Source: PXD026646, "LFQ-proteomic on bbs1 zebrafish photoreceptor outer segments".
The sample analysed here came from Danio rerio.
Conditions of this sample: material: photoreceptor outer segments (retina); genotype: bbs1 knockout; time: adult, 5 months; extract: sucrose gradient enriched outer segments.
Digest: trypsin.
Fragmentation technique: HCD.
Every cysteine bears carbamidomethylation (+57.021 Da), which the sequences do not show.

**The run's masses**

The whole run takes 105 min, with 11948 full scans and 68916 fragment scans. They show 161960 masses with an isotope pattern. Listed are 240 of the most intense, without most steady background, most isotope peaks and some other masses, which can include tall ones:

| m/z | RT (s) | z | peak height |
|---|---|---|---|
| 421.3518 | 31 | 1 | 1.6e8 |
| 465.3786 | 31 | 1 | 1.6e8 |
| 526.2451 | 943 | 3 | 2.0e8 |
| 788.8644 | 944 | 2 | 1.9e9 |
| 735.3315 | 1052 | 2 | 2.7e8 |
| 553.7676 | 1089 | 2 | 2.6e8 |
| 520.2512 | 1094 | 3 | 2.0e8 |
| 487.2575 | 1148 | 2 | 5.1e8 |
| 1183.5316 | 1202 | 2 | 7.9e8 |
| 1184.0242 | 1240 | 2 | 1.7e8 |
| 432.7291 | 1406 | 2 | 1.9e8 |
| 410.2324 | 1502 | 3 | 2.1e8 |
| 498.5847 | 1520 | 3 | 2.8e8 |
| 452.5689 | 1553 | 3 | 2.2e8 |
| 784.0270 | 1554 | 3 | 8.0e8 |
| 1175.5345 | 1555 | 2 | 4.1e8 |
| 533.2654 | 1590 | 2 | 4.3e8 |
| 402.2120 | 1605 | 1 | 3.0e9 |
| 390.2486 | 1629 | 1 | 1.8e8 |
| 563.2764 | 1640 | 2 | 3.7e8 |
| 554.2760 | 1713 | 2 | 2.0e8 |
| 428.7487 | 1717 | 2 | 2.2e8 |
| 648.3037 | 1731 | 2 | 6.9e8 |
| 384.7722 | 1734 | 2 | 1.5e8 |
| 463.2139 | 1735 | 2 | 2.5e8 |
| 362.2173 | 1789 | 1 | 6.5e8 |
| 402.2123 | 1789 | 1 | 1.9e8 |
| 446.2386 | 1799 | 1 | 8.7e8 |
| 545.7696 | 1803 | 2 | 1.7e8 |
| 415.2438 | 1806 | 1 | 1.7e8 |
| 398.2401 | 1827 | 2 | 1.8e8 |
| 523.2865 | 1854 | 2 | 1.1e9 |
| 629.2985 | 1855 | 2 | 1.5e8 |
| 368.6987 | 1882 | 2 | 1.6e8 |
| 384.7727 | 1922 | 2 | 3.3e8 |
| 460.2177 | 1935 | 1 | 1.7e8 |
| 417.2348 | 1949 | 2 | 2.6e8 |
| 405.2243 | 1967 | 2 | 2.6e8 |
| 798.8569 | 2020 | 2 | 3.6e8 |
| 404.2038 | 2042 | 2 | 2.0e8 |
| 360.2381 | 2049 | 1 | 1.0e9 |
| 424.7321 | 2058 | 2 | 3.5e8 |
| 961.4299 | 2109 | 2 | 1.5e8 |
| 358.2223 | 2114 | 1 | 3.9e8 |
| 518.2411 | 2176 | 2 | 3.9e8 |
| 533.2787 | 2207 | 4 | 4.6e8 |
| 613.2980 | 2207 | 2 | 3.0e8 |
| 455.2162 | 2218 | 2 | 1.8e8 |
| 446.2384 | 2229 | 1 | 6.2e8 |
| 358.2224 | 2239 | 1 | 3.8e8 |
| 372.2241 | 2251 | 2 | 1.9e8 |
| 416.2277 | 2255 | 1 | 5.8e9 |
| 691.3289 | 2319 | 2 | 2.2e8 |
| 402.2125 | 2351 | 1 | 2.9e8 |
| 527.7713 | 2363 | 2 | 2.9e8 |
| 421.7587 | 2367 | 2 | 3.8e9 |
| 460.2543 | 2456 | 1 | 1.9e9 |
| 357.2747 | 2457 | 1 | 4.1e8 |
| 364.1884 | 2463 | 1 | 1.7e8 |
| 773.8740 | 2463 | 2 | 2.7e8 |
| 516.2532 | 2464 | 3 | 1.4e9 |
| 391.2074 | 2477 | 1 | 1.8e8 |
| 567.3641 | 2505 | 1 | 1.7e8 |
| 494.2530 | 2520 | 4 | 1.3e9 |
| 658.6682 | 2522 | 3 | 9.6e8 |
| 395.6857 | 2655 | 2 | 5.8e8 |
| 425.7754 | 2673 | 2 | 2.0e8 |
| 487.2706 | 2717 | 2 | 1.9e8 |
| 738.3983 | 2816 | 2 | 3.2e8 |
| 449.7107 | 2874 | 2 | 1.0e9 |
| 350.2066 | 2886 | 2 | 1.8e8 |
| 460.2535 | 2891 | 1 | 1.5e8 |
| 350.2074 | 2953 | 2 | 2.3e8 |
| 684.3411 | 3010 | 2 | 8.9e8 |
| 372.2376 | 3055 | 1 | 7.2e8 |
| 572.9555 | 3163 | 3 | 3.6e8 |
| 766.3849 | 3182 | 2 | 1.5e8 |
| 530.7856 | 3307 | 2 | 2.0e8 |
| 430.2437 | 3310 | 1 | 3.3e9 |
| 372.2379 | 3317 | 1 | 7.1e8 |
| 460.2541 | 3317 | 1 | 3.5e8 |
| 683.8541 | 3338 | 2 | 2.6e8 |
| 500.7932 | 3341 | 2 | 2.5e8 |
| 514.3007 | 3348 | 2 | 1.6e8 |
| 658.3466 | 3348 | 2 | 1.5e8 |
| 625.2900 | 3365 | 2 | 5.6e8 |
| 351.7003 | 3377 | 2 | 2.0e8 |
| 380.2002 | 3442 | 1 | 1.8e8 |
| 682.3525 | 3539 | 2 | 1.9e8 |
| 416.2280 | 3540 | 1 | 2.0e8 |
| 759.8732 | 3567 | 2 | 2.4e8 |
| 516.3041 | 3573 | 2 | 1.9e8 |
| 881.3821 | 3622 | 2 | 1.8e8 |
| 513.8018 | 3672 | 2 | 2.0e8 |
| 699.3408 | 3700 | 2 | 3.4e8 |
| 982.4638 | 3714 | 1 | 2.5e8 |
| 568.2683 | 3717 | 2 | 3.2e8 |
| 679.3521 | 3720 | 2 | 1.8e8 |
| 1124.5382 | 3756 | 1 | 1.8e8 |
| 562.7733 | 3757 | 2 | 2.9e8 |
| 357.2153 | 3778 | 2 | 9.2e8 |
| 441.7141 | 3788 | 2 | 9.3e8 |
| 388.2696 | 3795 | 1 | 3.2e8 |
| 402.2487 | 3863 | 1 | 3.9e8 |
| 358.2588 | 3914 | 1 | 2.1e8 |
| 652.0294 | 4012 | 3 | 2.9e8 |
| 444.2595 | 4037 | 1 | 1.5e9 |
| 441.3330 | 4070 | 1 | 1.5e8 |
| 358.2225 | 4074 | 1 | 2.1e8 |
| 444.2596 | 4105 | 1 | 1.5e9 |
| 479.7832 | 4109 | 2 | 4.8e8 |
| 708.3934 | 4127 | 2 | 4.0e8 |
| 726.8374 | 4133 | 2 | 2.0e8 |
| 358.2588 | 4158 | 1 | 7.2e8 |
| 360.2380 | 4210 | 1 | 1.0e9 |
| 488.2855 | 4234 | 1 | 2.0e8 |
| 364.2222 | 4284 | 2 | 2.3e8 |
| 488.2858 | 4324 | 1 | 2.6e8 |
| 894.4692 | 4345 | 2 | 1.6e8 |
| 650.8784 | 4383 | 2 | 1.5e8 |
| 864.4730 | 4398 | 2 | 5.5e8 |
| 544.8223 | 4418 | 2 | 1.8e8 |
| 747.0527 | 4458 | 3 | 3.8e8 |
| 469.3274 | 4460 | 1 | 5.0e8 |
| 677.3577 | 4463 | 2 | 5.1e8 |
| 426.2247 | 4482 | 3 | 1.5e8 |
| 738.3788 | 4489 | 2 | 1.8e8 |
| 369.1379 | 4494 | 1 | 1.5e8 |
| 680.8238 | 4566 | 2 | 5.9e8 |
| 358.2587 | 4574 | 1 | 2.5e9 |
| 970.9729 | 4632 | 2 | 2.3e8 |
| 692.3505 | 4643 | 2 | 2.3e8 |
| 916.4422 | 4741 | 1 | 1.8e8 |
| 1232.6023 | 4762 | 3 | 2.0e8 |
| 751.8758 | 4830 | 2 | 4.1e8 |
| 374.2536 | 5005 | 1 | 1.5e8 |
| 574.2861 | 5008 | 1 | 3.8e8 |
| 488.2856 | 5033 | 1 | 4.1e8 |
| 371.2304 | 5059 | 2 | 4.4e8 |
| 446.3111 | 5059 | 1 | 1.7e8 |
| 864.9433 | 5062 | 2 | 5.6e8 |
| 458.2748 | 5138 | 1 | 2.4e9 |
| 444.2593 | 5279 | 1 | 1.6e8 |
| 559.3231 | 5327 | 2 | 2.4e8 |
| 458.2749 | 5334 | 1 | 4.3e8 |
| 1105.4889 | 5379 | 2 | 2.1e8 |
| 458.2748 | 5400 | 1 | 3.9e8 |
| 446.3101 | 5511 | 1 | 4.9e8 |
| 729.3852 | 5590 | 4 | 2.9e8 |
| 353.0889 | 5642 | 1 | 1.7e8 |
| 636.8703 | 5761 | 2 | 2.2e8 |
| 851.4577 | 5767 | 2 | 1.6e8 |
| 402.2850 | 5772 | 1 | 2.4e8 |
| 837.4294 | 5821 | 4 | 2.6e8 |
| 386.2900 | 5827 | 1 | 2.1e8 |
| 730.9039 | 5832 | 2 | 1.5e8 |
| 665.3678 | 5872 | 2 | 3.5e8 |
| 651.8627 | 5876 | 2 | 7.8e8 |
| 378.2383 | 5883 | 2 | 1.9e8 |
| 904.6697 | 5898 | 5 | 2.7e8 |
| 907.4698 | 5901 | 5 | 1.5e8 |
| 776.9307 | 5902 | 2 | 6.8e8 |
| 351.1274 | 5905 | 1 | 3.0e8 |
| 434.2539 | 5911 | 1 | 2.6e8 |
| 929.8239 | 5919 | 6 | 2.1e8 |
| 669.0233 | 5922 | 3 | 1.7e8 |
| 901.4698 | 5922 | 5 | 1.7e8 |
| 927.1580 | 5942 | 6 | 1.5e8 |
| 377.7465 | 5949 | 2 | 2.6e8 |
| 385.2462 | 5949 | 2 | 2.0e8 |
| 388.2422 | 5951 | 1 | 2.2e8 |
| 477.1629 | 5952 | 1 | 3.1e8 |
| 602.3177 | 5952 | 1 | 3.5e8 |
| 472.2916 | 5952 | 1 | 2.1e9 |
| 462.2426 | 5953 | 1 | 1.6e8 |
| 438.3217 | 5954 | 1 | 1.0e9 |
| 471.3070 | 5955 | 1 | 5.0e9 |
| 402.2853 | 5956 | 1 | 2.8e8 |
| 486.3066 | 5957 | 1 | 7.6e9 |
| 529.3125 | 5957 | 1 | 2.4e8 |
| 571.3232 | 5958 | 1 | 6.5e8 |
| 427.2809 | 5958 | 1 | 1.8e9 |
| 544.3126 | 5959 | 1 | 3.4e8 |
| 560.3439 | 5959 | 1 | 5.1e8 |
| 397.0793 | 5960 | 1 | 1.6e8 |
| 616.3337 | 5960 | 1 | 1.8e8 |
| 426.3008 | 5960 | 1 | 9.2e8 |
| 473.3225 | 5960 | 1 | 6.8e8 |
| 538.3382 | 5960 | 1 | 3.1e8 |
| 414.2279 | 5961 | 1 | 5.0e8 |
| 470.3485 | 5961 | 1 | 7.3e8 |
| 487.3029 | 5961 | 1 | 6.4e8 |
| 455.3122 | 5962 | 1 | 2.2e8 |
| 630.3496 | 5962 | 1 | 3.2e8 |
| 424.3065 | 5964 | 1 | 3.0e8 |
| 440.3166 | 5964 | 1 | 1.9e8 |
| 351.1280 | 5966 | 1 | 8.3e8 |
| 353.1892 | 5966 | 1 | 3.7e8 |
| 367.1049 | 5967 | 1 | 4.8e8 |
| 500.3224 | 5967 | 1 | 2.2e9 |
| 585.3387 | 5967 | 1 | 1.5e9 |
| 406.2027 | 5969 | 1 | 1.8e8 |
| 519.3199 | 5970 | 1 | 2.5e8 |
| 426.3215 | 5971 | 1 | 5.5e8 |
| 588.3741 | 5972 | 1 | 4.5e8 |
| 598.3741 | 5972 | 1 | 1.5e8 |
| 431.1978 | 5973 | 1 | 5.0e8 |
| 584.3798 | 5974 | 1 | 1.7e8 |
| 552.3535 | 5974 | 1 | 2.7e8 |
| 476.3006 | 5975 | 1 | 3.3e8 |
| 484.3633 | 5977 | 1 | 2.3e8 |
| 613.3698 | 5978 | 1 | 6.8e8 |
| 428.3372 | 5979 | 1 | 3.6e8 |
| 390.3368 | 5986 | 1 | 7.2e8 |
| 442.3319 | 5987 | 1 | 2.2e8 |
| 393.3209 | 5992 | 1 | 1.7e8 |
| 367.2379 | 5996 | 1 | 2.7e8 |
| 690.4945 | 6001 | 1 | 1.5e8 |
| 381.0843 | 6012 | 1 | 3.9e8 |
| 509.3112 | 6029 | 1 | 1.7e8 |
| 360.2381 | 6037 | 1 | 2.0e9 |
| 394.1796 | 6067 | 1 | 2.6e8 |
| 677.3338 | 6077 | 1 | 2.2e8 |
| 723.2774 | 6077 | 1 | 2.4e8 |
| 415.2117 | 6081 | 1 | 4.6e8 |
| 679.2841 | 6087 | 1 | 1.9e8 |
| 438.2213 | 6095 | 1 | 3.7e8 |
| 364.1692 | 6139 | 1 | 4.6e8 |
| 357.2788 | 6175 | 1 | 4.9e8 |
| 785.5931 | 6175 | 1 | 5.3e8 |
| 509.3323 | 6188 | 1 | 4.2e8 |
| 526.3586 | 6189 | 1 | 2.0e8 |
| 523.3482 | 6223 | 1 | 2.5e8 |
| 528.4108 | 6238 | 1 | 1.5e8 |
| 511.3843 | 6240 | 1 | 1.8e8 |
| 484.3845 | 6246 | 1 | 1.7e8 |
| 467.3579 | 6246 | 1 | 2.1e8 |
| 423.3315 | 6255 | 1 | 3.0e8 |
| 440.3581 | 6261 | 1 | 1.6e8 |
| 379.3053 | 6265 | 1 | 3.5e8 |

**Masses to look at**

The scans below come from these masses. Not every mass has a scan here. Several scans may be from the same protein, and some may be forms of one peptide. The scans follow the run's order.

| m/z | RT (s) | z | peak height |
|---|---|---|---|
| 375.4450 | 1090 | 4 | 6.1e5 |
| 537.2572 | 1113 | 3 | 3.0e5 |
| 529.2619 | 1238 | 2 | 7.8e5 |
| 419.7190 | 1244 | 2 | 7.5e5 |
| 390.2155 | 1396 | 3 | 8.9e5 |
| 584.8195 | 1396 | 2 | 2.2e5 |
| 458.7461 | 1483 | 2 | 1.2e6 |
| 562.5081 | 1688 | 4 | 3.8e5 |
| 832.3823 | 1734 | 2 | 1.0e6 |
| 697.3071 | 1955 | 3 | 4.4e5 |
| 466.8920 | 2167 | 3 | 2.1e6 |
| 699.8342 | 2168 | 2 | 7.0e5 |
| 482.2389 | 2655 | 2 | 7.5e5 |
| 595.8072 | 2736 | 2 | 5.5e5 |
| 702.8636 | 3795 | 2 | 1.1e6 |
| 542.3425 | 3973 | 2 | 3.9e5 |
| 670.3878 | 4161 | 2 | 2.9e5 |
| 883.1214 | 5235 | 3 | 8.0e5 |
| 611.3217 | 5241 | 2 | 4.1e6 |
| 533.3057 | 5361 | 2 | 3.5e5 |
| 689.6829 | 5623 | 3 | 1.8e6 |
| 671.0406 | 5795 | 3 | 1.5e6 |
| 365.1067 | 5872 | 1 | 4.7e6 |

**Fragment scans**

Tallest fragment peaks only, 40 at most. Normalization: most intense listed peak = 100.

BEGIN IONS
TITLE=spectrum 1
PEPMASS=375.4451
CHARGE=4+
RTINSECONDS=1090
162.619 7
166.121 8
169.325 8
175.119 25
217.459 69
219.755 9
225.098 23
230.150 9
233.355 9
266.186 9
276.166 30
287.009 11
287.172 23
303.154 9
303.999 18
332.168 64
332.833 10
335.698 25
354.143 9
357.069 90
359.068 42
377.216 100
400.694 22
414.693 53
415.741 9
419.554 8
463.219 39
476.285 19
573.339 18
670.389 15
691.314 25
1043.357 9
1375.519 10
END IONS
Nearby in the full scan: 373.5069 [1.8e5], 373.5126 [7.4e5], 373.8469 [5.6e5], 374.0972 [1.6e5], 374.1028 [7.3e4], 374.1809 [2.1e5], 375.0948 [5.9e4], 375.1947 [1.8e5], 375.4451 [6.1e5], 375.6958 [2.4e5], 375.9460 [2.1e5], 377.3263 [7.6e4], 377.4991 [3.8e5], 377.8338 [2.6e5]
Top hit: SHESLHHPPVTTR via the M+1 peak
Estimated probability: 99%
From: Septin 9b (septin9b, A0A2R8Q8Y9)
Marked peaks: 175.119 y1, 225.098 b2, 276.166 y2, 287.172 y5 2+, 335.698 y6 2+, 354.143 b3, 377.216 y3, 414.693 b7 2+, 463.219 b8 2+, 476.285 y4, 573.339 y5, 670.389 y6, 691.314 b6

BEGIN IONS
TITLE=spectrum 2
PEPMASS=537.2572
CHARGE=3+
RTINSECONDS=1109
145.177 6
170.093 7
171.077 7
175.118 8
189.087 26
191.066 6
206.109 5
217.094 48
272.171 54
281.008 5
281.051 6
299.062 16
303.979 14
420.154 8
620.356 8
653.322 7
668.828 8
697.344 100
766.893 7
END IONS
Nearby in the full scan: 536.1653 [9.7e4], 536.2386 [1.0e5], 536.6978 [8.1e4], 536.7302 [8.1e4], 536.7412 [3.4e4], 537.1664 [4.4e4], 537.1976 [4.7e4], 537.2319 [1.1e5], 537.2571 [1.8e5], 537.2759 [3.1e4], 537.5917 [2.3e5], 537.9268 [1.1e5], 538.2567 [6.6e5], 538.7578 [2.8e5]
Top hit: SEGGSEASREPPPGPR
Estimated probability: 90%
From: Ubiquitin carboxyl-terminal hydrolase (usp5, Q1MT86)
Marked peaks: 175.118 y1, 189.087 a2, 272.171 y2, 620.356 y6, 668.828 y13 2+, 697.344 y14 2+

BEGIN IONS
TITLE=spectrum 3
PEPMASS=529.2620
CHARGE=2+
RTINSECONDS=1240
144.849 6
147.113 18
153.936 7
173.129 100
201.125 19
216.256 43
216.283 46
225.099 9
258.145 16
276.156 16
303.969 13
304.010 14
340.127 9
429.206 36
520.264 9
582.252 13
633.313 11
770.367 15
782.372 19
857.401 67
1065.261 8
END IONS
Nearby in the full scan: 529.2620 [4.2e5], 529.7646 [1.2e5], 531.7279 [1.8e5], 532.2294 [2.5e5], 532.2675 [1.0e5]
Top hit: SISHDIEEK
Estimated probability: 99%
From: Septin 9b (septin9b, A0A2R8Q8Y9)
Marked peaks: 147.113 y1, 173.129 a2, 201.125 b2, 225.099 SH internal, 258.145 y2-H2O, 276.156 y2, 340.127 SHD internal, 429.206 y7 2+, 520.264 precursor-H2O 2+, 633.313 y5, 770.367 y6, 782.372 b7, 857.401 y7

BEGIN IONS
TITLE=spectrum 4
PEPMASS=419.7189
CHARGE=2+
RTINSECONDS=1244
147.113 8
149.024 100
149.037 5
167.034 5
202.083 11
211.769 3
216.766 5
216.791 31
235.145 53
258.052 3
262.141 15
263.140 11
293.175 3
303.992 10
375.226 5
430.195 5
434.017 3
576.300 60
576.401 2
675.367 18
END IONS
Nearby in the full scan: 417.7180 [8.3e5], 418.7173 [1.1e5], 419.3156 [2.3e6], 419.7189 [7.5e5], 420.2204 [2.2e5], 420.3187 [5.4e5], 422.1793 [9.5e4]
Top hit: YVSNIDK
Estimated probability: 98%
From: Ubiquitin carboxyl-terminal hydrolase (usp5, Q1MT86)
Marked peaks: 147.113 y1, 202.083 SN internal, 235.145 a2, 262.141 y2, 263.140 b2, 375.226 y3, 430.195 SNID internal, 576.300 y5, 675.367 y6

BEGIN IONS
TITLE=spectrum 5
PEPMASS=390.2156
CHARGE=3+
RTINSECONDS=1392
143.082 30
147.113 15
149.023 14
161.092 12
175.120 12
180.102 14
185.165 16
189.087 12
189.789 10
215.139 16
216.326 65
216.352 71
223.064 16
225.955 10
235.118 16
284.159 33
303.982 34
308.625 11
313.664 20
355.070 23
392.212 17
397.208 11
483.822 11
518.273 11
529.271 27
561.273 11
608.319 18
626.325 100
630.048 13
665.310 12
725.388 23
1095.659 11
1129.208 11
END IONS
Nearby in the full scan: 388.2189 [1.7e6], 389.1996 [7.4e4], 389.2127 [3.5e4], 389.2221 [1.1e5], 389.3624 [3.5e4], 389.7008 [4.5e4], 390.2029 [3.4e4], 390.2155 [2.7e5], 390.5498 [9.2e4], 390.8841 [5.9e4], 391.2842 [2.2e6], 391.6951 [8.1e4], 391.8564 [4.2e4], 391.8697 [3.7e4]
Top hit: AASTIVPHASSK
Estimated probability: 99%
From: Septin 9b (septin9b, A0A2R8Q8Y9)
Marked peaks: 143.082 b2, 147.113 y1, 161.092 y3 2+, 313.664 y6 2+, 392.212 y4, 529.271 y5, 608.319 y6-H2O, 626.325 y6, 725.388 y7

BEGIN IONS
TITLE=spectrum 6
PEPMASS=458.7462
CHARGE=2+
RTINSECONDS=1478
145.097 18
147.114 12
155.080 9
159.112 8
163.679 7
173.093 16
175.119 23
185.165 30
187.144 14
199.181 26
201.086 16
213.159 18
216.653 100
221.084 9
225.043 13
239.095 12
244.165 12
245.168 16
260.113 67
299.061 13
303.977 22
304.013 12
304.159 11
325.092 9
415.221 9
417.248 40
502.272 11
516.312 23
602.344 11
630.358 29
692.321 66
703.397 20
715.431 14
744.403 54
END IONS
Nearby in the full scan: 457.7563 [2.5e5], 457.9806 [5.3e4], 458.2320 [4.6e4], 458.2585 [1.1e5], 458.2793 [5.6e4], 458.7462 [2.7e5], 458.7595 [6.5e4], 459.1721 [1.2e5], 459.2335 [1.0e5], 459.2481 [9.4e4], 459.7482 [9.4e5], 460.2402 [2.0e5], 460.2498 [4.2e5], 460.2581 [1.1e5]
Top hit: ATNNVLER
Estimated probability: 99%
From: Ubiquitin carboxyl-terminal hydrolase (usp5, Q1MT86)
Marked peaks: 145.097 a2, 155.080 b2-H2O, 173.093 b2, 175.119 y1, 304.159 y2, 417.248 y3, 516.312 y4, 630.358 y5, 744.403 y6

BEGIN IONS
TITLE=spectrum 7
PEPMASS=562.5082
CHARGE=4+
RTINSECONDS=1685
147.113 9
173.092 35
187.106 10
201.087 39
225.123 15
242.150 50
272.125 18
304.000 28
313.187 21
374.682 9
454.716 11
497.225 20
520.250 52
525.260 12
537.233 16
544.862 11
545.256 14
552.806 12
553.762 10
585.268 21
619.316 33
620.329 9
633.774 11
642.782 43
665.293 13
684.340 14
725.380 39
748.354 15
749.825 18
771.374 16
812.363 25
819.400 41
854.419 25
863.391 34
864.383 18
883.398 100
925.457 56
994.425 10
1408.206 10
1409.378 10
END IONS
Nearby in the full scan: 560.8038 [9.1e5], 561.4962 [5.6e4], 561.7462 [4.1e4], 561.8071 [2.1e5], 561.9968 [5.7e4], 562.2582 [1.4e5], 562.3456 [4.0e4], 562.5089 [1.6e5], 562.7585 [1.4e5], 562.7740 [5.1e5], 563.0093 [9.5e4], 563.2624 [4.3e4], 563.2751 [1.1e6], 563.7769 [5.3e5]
Top hit: RSFEVEDVDSSSHSSSPHTR via the M+1 peak
Estimated probability: 90%
From: Septin 9b (septin9b, A0A2R8Q8Y9)
Marked peaks: 187.106 b3-H2O 2+, 272.125 SSP internal, 374.682 b6 2+, 454.716 y8 2+, 520.250 b4, 585.268 y11 2+, 619.316 b5, 633.774 y12-H2O 2+, 642.782 y12 2+, 684.340 y6, 748.354 b6, 749.825 y14 2+, 771.374 y7, 863.391 b7

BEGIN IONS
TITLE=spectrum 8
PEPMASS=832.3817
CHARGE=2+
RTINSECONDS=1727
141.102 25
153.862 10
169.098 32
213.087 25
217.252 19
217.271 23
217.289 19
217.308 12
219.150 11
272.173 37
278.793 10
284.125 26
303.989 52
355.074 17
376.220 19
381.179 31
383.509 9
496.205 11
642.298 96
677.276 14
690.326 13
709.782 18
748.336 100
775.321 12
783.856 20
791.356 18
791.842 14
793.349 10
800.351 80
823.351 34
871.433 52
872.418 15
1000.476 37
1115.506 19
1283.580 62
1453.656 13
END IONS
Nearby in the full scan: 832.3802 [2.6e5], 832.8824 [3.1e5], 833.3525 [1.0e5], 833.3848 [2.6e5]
Top hit: PAPDPADEPNTSAEPR
Estimated probability: 90%
From: Ubiquitin carboxyl-terminal hydrolase (usp5, Q1MT86)
Marked peaks: 141.102 a2, 169.098 b2, 213.087 PD internal, 272.173 y2, 284.125 APD internal, 381.179 b4, 496.205 PDPAD internal, 642.298 y12 2+, 748.336 y14 2+, 775.321 b8-H2O, 783.856 y15 2+, 793.349 b8, 871.433 y8, 1000.476 y9, 1115.506 y10, 1283.580 y12

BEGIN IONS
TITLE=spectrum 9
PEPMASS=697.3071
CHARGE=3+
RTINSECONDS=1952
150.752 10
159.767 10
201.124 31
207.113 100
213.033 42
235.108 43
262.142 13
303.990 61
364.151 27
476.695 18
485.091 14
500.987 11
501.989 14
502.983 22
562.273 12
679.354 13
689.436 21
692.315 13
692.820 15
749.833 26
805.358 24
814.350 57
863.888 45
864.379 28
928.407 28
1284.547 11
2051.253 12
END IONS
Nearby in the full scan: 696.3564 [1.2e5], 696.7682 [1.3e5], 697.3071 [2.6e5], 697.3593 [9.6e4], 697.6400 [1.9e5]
Top hit: SFEVEDVDSSSHSSSPHTR
Estimated probability: 90%
From: Septin 9b (septin9b, A0A2R8Q8Y9)
Marked peaks: 207.113 y3 2+, 235.108 b2, 364.151 b3, 692.315 y13 2+, 692.820 y13 2+ 13C, 749.833 y14 2+, 805.358 y15-H2O 2+, 814.350 y15 2+, 863.888 y16 2+, 928.407 y17 2+, 1284.547 y12

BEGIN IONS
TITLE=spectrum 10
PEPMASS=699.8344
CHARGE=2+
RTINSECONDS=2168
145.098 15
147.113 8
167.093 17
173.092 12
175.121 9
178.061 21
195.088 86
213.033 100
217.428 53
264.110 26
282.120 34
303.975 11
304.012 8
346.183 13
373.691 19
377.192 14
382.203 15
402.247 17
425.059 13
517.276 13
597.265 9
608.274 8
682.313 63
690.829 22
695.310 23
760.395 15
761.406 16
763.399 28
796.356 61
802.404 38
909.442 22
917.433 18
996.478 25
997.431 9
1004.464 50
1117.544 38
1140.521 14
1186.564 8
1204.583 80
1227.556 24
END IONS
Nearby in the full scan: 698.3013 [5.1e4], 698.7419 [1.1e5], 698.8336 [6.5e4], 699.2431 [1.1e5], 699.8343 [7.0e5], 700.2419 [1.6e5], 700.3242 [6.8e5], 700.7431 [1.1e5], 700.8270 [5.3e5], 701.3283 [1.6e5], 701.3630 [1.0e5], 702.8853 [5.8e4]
Top hit: GHSLSDGLDDVQR
Estimated probability: 99%
From: Metaxin-2 (mtx2, Q6WFZ4)
Marked peaks: 167.093 a2, 175.121 y1, 195.088 b2, 264.110 b3-H2O, 282.120 b3, 377.192 b4-H2O, 402.247 y3, 517.276 y4, 597.265 b6, 690.829 precursor-H2O 2+, 802.404 y7, 917.433 y8, 997.431 b10, 1004.464 y9, 1117.544 y10, 1186.564 y11-H2O, 1204.583 y11
Probably mixed in: TASGSSITSFDGNR (2+), giving 173.092 b2, 346.183 y3, 695.310 y6, 796.356 y7, 909.442 y8, 996.478 y9, 1227.556 y12

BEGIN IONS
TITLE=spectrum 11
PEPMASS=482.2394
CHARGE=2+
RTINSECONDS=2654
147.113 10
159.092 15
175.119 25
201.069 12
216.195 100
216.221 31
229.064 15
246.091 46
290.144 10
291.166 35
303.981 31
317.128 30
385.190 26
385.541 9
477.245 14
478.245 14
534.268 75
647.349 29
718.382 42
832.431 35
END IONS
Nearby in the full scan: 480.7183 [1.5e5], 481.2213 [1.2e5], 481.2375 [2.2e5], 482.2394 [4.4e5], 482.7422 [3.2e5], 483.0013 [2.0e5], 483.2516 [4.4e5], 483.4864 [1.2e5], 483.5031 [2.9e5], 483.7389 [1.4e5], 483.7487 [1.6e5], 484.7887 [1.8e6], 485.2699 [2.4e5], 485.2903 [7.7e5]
Top hit: MNAIGWSGK
Estimated probability: 99%
From: Metaxin-2 (mtx2, Q6WFZ4)
Marked peaks: 147.113 y1, 159.092 W immonium, 229.064 b2-NH3, 246.091 b2, 291.166 y3, 317.128 b3, 477.245 y4, 534.268 y5, 647.349 y6, 718.382 y7, 832.431 y8

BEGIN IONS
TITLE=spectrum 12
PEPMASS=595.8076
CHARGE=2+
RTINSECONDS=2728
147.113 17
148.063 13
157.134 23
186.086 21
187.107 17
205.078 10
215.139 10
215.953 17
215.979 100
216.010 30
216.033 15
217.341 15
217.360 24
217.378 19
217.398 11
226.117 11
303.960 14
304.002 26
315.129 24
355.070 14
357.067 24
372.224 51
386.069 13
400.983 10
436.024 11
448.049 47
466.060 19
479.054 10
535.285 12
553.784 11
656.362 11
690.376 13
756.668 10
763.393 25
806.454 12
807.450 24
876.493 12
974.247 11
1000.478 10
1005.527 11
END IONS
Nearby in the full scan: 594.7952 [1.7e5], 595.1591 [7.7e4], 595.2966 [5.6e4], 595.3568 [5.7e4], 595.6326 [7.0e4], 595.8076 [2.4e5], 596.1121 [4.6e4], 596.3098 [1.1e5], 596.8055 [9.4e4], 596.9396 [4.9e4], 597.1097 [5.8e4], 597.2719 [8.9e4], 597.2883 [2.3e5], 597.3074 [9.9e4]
Top hit: ANEIDIYPQK
Estimated probability: 99%
From: Septin 9b (septin9b, A0A2R8Q8Y9)
Marked peaks: 147.113 y1, 186.086 b2, 315.129 b3, 372.224 y3, 535.285 y4, 763.393 y6, 876.493 y7, 1005.527 y8

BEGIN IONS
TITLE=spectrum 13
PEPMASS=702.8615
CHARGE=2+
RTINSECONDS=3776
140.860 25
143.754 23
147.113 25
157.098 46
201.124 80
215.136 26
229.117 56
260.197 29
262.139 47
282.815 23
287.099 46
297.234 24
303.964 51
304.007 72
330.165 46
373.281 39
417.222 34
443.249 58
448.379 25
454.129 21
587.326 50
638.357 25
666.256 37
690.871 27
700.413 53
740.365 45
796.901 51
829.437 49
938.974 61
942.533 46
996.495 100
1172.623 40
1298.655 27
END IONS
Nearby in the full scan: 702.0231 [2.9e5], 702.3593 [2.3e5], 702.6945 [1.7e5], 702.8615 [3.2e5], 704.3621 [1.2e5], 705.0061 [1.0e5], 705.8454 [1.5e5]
Top hit: TMTELEIAVNQR
Estimated probability: 99%
From: Ubiquitin carboxyl-terminal hydrolase (usp5, Q1MT86)
Marked peaks: 417.222 y3, 587.326 y5, 700.413 y6, 829.437 y7, 942.533 y8, 1172.623 y10

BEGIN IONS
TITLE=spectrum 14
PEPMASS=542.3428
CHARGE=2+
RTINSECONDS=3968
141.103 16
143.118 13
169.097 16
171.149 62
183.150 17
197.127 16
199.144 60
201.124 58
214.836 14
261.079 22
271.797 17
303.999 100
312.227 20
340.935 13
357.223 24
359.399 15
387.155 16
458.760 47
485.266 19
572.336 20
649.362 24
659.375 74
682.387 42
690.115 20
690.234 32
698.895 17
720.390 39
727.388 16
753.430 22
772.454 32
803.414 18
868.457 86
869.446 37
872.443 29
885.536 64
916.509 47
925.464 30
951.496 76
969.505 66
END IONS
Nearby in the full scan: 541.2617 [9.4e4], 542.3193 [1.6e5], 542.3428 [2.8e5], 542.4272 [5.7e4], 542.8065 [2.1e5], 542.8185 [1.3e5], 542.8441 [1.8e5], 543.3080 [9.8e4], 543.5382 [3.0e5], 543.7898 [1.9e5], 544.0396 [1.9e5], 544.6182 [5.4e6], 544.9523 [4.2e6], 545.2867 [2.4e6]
Top hit: VVLLSPSQLK
Estimated probability: 90%
From: FAD-dependent oxidoreductase domain-containing protein 1 isoform X1 (foxred1, A0AC58GK43)
Marked peaks: 171.149 a2, 199.144 b2, 312.227 b3, 572.336 y5, 659.375 y6, 772.454 y7, 885.536 y8

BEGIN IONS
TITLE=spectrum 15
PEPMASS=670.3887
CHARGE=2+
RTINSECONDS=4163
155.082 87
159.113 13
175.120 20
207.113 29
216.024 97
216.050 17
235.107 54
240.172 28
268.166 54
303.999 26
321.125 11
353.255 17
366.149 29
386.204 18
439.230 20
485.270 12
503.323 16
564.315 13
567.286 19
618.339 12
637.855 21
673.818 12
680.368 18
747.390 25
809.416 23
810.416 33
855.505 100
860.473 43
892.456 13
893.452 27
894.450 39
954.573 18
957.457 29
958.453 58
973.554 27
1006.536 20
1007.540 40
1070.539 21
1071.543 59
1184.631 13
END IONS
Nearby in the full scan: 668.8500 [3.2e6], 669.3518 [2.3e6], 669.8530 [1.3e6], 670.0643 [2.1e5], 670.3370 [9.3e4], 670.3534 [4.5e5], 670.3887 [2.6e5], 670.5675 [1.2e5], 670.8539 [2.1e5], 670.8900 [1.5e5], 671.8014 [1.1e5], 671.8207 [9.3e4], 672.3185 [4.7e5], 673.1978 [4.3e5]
Top hit: SGIQVPATAVAGLR
Estimated probability: 60%
From: Uncharacterized protein isoform X1 (LOC100329651, A0AC58JCF2), if the peptide is right
Marked peaks: 175.120 y1, 386.204 b4, 485.270 b5, 564.315 b6-H2O, 855.505 y9, 954.573 y10
Probably mixed in: GPILM(+15.99)ELQTYR (2+), giving 155.082 b2, 268.166 b3, 439.230 y3, 567.286 y4, 680.368 y5, 809.416 y6

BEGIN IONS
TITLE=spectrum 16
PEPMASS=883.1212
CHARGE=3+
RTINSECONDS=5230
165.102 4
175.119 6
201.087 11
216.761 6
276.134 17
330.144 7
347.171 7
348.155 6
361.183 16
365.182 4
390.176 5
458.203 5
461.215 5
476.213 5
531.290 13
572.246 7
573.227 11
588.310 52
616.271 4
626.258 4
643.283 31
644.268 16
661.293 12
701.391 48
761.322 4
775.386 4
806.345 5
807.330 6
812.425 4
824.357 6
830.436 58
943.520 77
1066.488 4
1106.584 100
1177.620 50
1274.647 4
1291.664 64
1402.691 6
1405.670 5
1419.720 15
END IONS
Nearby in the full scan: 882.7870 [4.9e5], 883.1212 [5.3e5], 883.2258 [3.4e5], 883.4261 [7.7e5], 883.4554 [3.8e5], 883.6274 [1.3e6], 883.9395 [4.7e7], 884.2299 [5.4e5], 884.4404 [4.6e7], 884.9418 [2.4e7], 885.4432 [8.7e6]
Top hit: no confident match

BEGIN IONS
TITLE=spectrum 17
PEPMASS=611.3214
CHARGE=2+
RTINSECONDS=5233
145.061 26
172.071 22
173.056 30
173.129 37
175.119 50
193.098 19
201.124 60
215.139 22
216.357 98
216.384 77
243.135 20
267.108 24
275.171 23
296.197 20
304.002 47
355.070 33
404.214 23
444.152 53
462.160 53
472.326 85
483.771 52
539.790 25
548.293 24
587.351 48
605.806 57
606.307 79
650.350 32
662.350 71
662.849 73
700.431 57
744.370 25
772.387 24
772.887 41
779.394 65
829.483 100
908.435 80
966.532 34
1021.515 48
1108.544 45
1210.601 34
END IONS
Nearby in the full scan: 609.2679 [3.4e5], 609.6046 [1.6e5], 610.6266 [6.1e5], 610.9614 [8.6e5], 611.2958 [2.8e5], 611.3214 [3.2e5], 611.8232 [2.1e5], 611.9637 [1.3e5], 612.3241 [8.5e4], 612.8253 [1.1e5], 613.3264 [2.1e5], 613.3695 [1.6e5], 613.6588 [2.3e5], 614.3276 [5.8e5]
Top hit: LSLEEFVEGAK
Estimated probability: 99%
From: Neurocalcin-delta B (ncaldb, Q6AXL4)
Marked peaks: 173.129 a2, 201.124 b2, 275.171 y3, 296.197 b3-H2O, 404.214 y4, 650.350 y6, 779.394 y7, 908.435 y8, 1021.515 y9, 1108.544 y10
Probably mixed in: DGNGYIDEHELDALLR (3+), giving 173.056 b2, 175.119 y1, 472.326 y4, 587.351 y5, 700.431 y6, 829.483 y7, 966.532 y8, 1210.601 y10

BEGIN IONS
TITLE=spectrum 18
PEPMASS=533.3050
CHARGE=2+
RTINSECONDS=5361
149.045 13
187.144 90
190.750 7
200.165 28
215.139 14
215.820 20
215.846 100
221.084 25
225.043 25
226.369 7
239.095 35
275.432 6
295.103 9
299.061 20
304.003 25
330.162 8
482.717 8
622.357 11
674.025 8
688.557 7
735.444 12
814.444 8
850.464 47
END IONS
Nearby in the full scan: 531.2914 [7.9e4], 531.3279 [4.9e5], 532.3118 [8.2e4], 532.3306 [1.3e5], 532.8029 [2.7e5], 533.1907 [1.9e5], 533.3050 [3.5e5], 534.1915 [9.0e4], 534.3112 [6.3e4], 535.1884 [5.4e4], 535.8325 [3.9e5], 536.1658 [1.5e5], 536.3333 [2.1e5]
Top hit: TIDLSAFGIK via the M+1 peak
Estimated probability: 75%
From: FAD-dependent oxidoreductase domain-containing protein 1 isoform X1 (foxred1, A0AC58GK43), if the peptide is right
Marked peaks: 187.144 a2, 215.139 b2, 330.162 b3, 622.357 y6, 735.444 y7, 850.464 y8

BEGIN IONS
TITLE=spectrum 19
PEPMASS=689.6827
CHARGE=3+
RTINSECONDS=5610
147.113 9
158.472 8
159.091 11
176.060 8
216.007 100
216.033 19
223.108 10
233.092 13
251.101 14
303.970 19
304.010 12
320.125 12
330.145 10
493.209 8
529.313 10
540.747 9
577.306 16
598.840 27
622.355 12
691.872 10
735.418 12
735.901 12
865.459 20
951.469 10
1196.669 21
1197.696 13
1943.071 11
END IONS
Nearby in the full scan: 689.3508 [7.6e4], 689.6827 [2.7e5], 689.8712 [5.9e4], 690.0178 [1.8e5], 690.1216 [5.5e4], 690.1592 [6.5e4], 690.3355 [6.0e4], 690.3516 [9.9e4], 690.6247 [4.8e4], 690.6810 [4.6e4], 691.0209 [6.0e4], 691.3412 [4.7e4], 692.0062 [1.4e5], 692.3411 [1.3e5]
Top hit: YSSPYSWPLNHILAYQK
Estimated probability: 90%
From: Metaxin-2 (mtx2, Q6WFZ4)
Marked peaks: 147.113 y1, 159.091 W immonium, 223.108 a2, 233.092 b2-H2O, 251.101 b2, 320.125 b3-H2O, 577.306 y14 3+, 598.840 y10 2+, 622.355 y5, 691.872 y11 2+, 865.459 y14 2+, 1196.669 y10

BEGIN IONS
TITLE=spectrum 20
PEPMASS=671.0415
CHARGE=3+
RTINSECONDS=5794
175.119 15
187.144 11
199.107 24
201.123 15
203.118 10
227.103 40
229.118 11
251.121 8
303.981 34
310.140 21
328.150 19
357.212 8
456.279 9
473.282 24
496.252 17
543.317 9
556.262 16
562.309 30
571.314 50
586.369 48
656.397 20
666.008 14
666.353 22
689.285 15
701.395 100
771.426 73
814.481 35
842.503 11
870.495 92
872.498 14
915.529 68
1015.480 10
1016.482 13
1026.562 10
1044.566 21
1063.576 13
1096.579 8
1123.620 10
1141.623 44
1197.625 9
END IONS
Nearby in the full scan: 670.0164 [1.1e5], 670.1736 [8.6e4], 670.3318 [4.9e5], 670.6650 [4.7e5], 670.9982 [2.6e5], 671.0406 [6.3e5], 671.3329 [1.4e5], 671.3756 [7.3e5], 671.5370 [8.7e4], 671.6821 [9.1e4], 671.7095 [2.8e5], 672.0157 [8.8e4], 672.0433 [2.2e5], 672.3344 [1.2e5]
Top hit: KLDVSIDVPETLDLNALR
Estimated probability: 99%
From: Ubiquitin carboxyl-terminal hydrolase (usp5, Q1MT86)
Marked peaks: 175.119 y1, 199.107 PE-CO internal, 201.123 SI internal, 227.103 PE internal, 229.118 LD internal, 310.140 PET-H2O internal, 328.150 PET internal, 357.212 b3, 456.279 b4, 473.282 y4, 543.317 b5, 556.262 PETLD internal, 562.309 y10-H2O 2+, 571.314 y10 2+, 586.369 y5, 656.397 b6, 701.395 y6, 771.426 b7, 814.481 y7, 842.503 a8, 870.495 b8, 915.529 y8, 1026.562 y9-H2O, 1044.566 y9, 1096.579 b10, 1123.620 y10-H2O, 1141.623 y10, 1197.625 b11

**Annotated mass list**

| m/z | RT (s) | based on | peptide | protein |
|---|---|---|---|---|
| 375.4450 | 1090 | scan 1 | SHESLHHPPVTTR via the M+1 peak | septin9b |
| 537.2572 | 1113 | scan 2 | SEGGSEASREPPPGPR | usp5 |
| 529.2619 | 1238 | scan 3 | SISHDIEEK | septin9b |
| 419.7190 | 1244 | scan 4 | YVSNIDK | usp5 |
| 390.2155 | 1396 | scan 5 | AASTIVPHASSK | septin9b |
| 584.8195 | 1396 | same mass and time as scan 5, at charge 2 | AASTIVPHASSK | septin9b |
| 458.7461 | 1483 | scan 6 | ATNNVLER | usp5 |
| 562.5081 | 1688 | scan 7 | RSFEVEDVDSSSHSSSPHTR via the M+1 peak | septin9b |
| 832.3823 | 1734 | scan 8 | PAPDPADEPNTSAEPR | usp5 |
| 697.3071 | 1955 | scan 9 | SFEVEDVDSSSHSSSPHTR | septin9b |
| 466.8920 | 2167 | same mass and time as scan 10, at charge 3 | GHSLSDGLDDVQR | mtx2 |
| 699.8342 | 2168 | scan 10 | GHSLSDGLDDVQR | mtx2 |
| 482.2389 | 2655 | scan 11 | MNAIGWSGK | mtx2 |
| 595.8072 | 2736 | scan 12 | ANEIDIYPQK | septin9b |
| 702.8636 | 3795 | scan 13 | TMTELEIAVNQR | usp5 |
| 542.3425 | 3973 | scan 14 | VVLLSPSQLK | foxred1 |
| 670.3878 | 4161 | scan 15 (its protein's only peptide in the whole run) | SGIQVPATAVAGLR (uncertain) | Uncharacterized protein isoform X1 (A0AC58JCF2), if the peptide is right (rests on one peptide) |
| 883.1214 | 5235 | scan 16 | unassigned | - |
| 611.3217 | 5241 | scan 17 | LSLEEFVEGAK | ncaldb |
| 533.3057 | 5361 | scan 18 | TIDLSAFGIK via the M+1 peak (uncertain) | foxred1, if the peptide is right |
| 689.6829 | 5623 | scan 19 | YSSPYSWPLNHILAYQK | mtx2 |
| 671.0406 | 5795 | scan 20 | KLDVSIDVPETLDLNALR | usp5 |
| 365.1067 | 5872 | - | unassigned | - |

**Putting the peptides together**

- Scans 1, 3, 5, 7, 9 and 12: 6 peptides of Septin 9b (septin9b, A0A2R8Q8Y9). These scans cover residues 12-31, 139-150, 184-196, 311-319 and 434-443 of its 560 residues.
- Scans 2, 4, 6, 8, 13 and 20: 6 peptides of Ubiquitin carboxyl-terminal hydrolase (usp5, Q1MT86). These scans cover residues 290-301, 352-358, 390-405, 585-602, 743-750 and 773-788 of its 853 residues.
- Scans 10, 11 and 19: 3 peptides of Metaxin-2 (mtx2, Q6WFZ4). These scans cover residues 96-108, 145-161 and 169-177 of its 274 residues.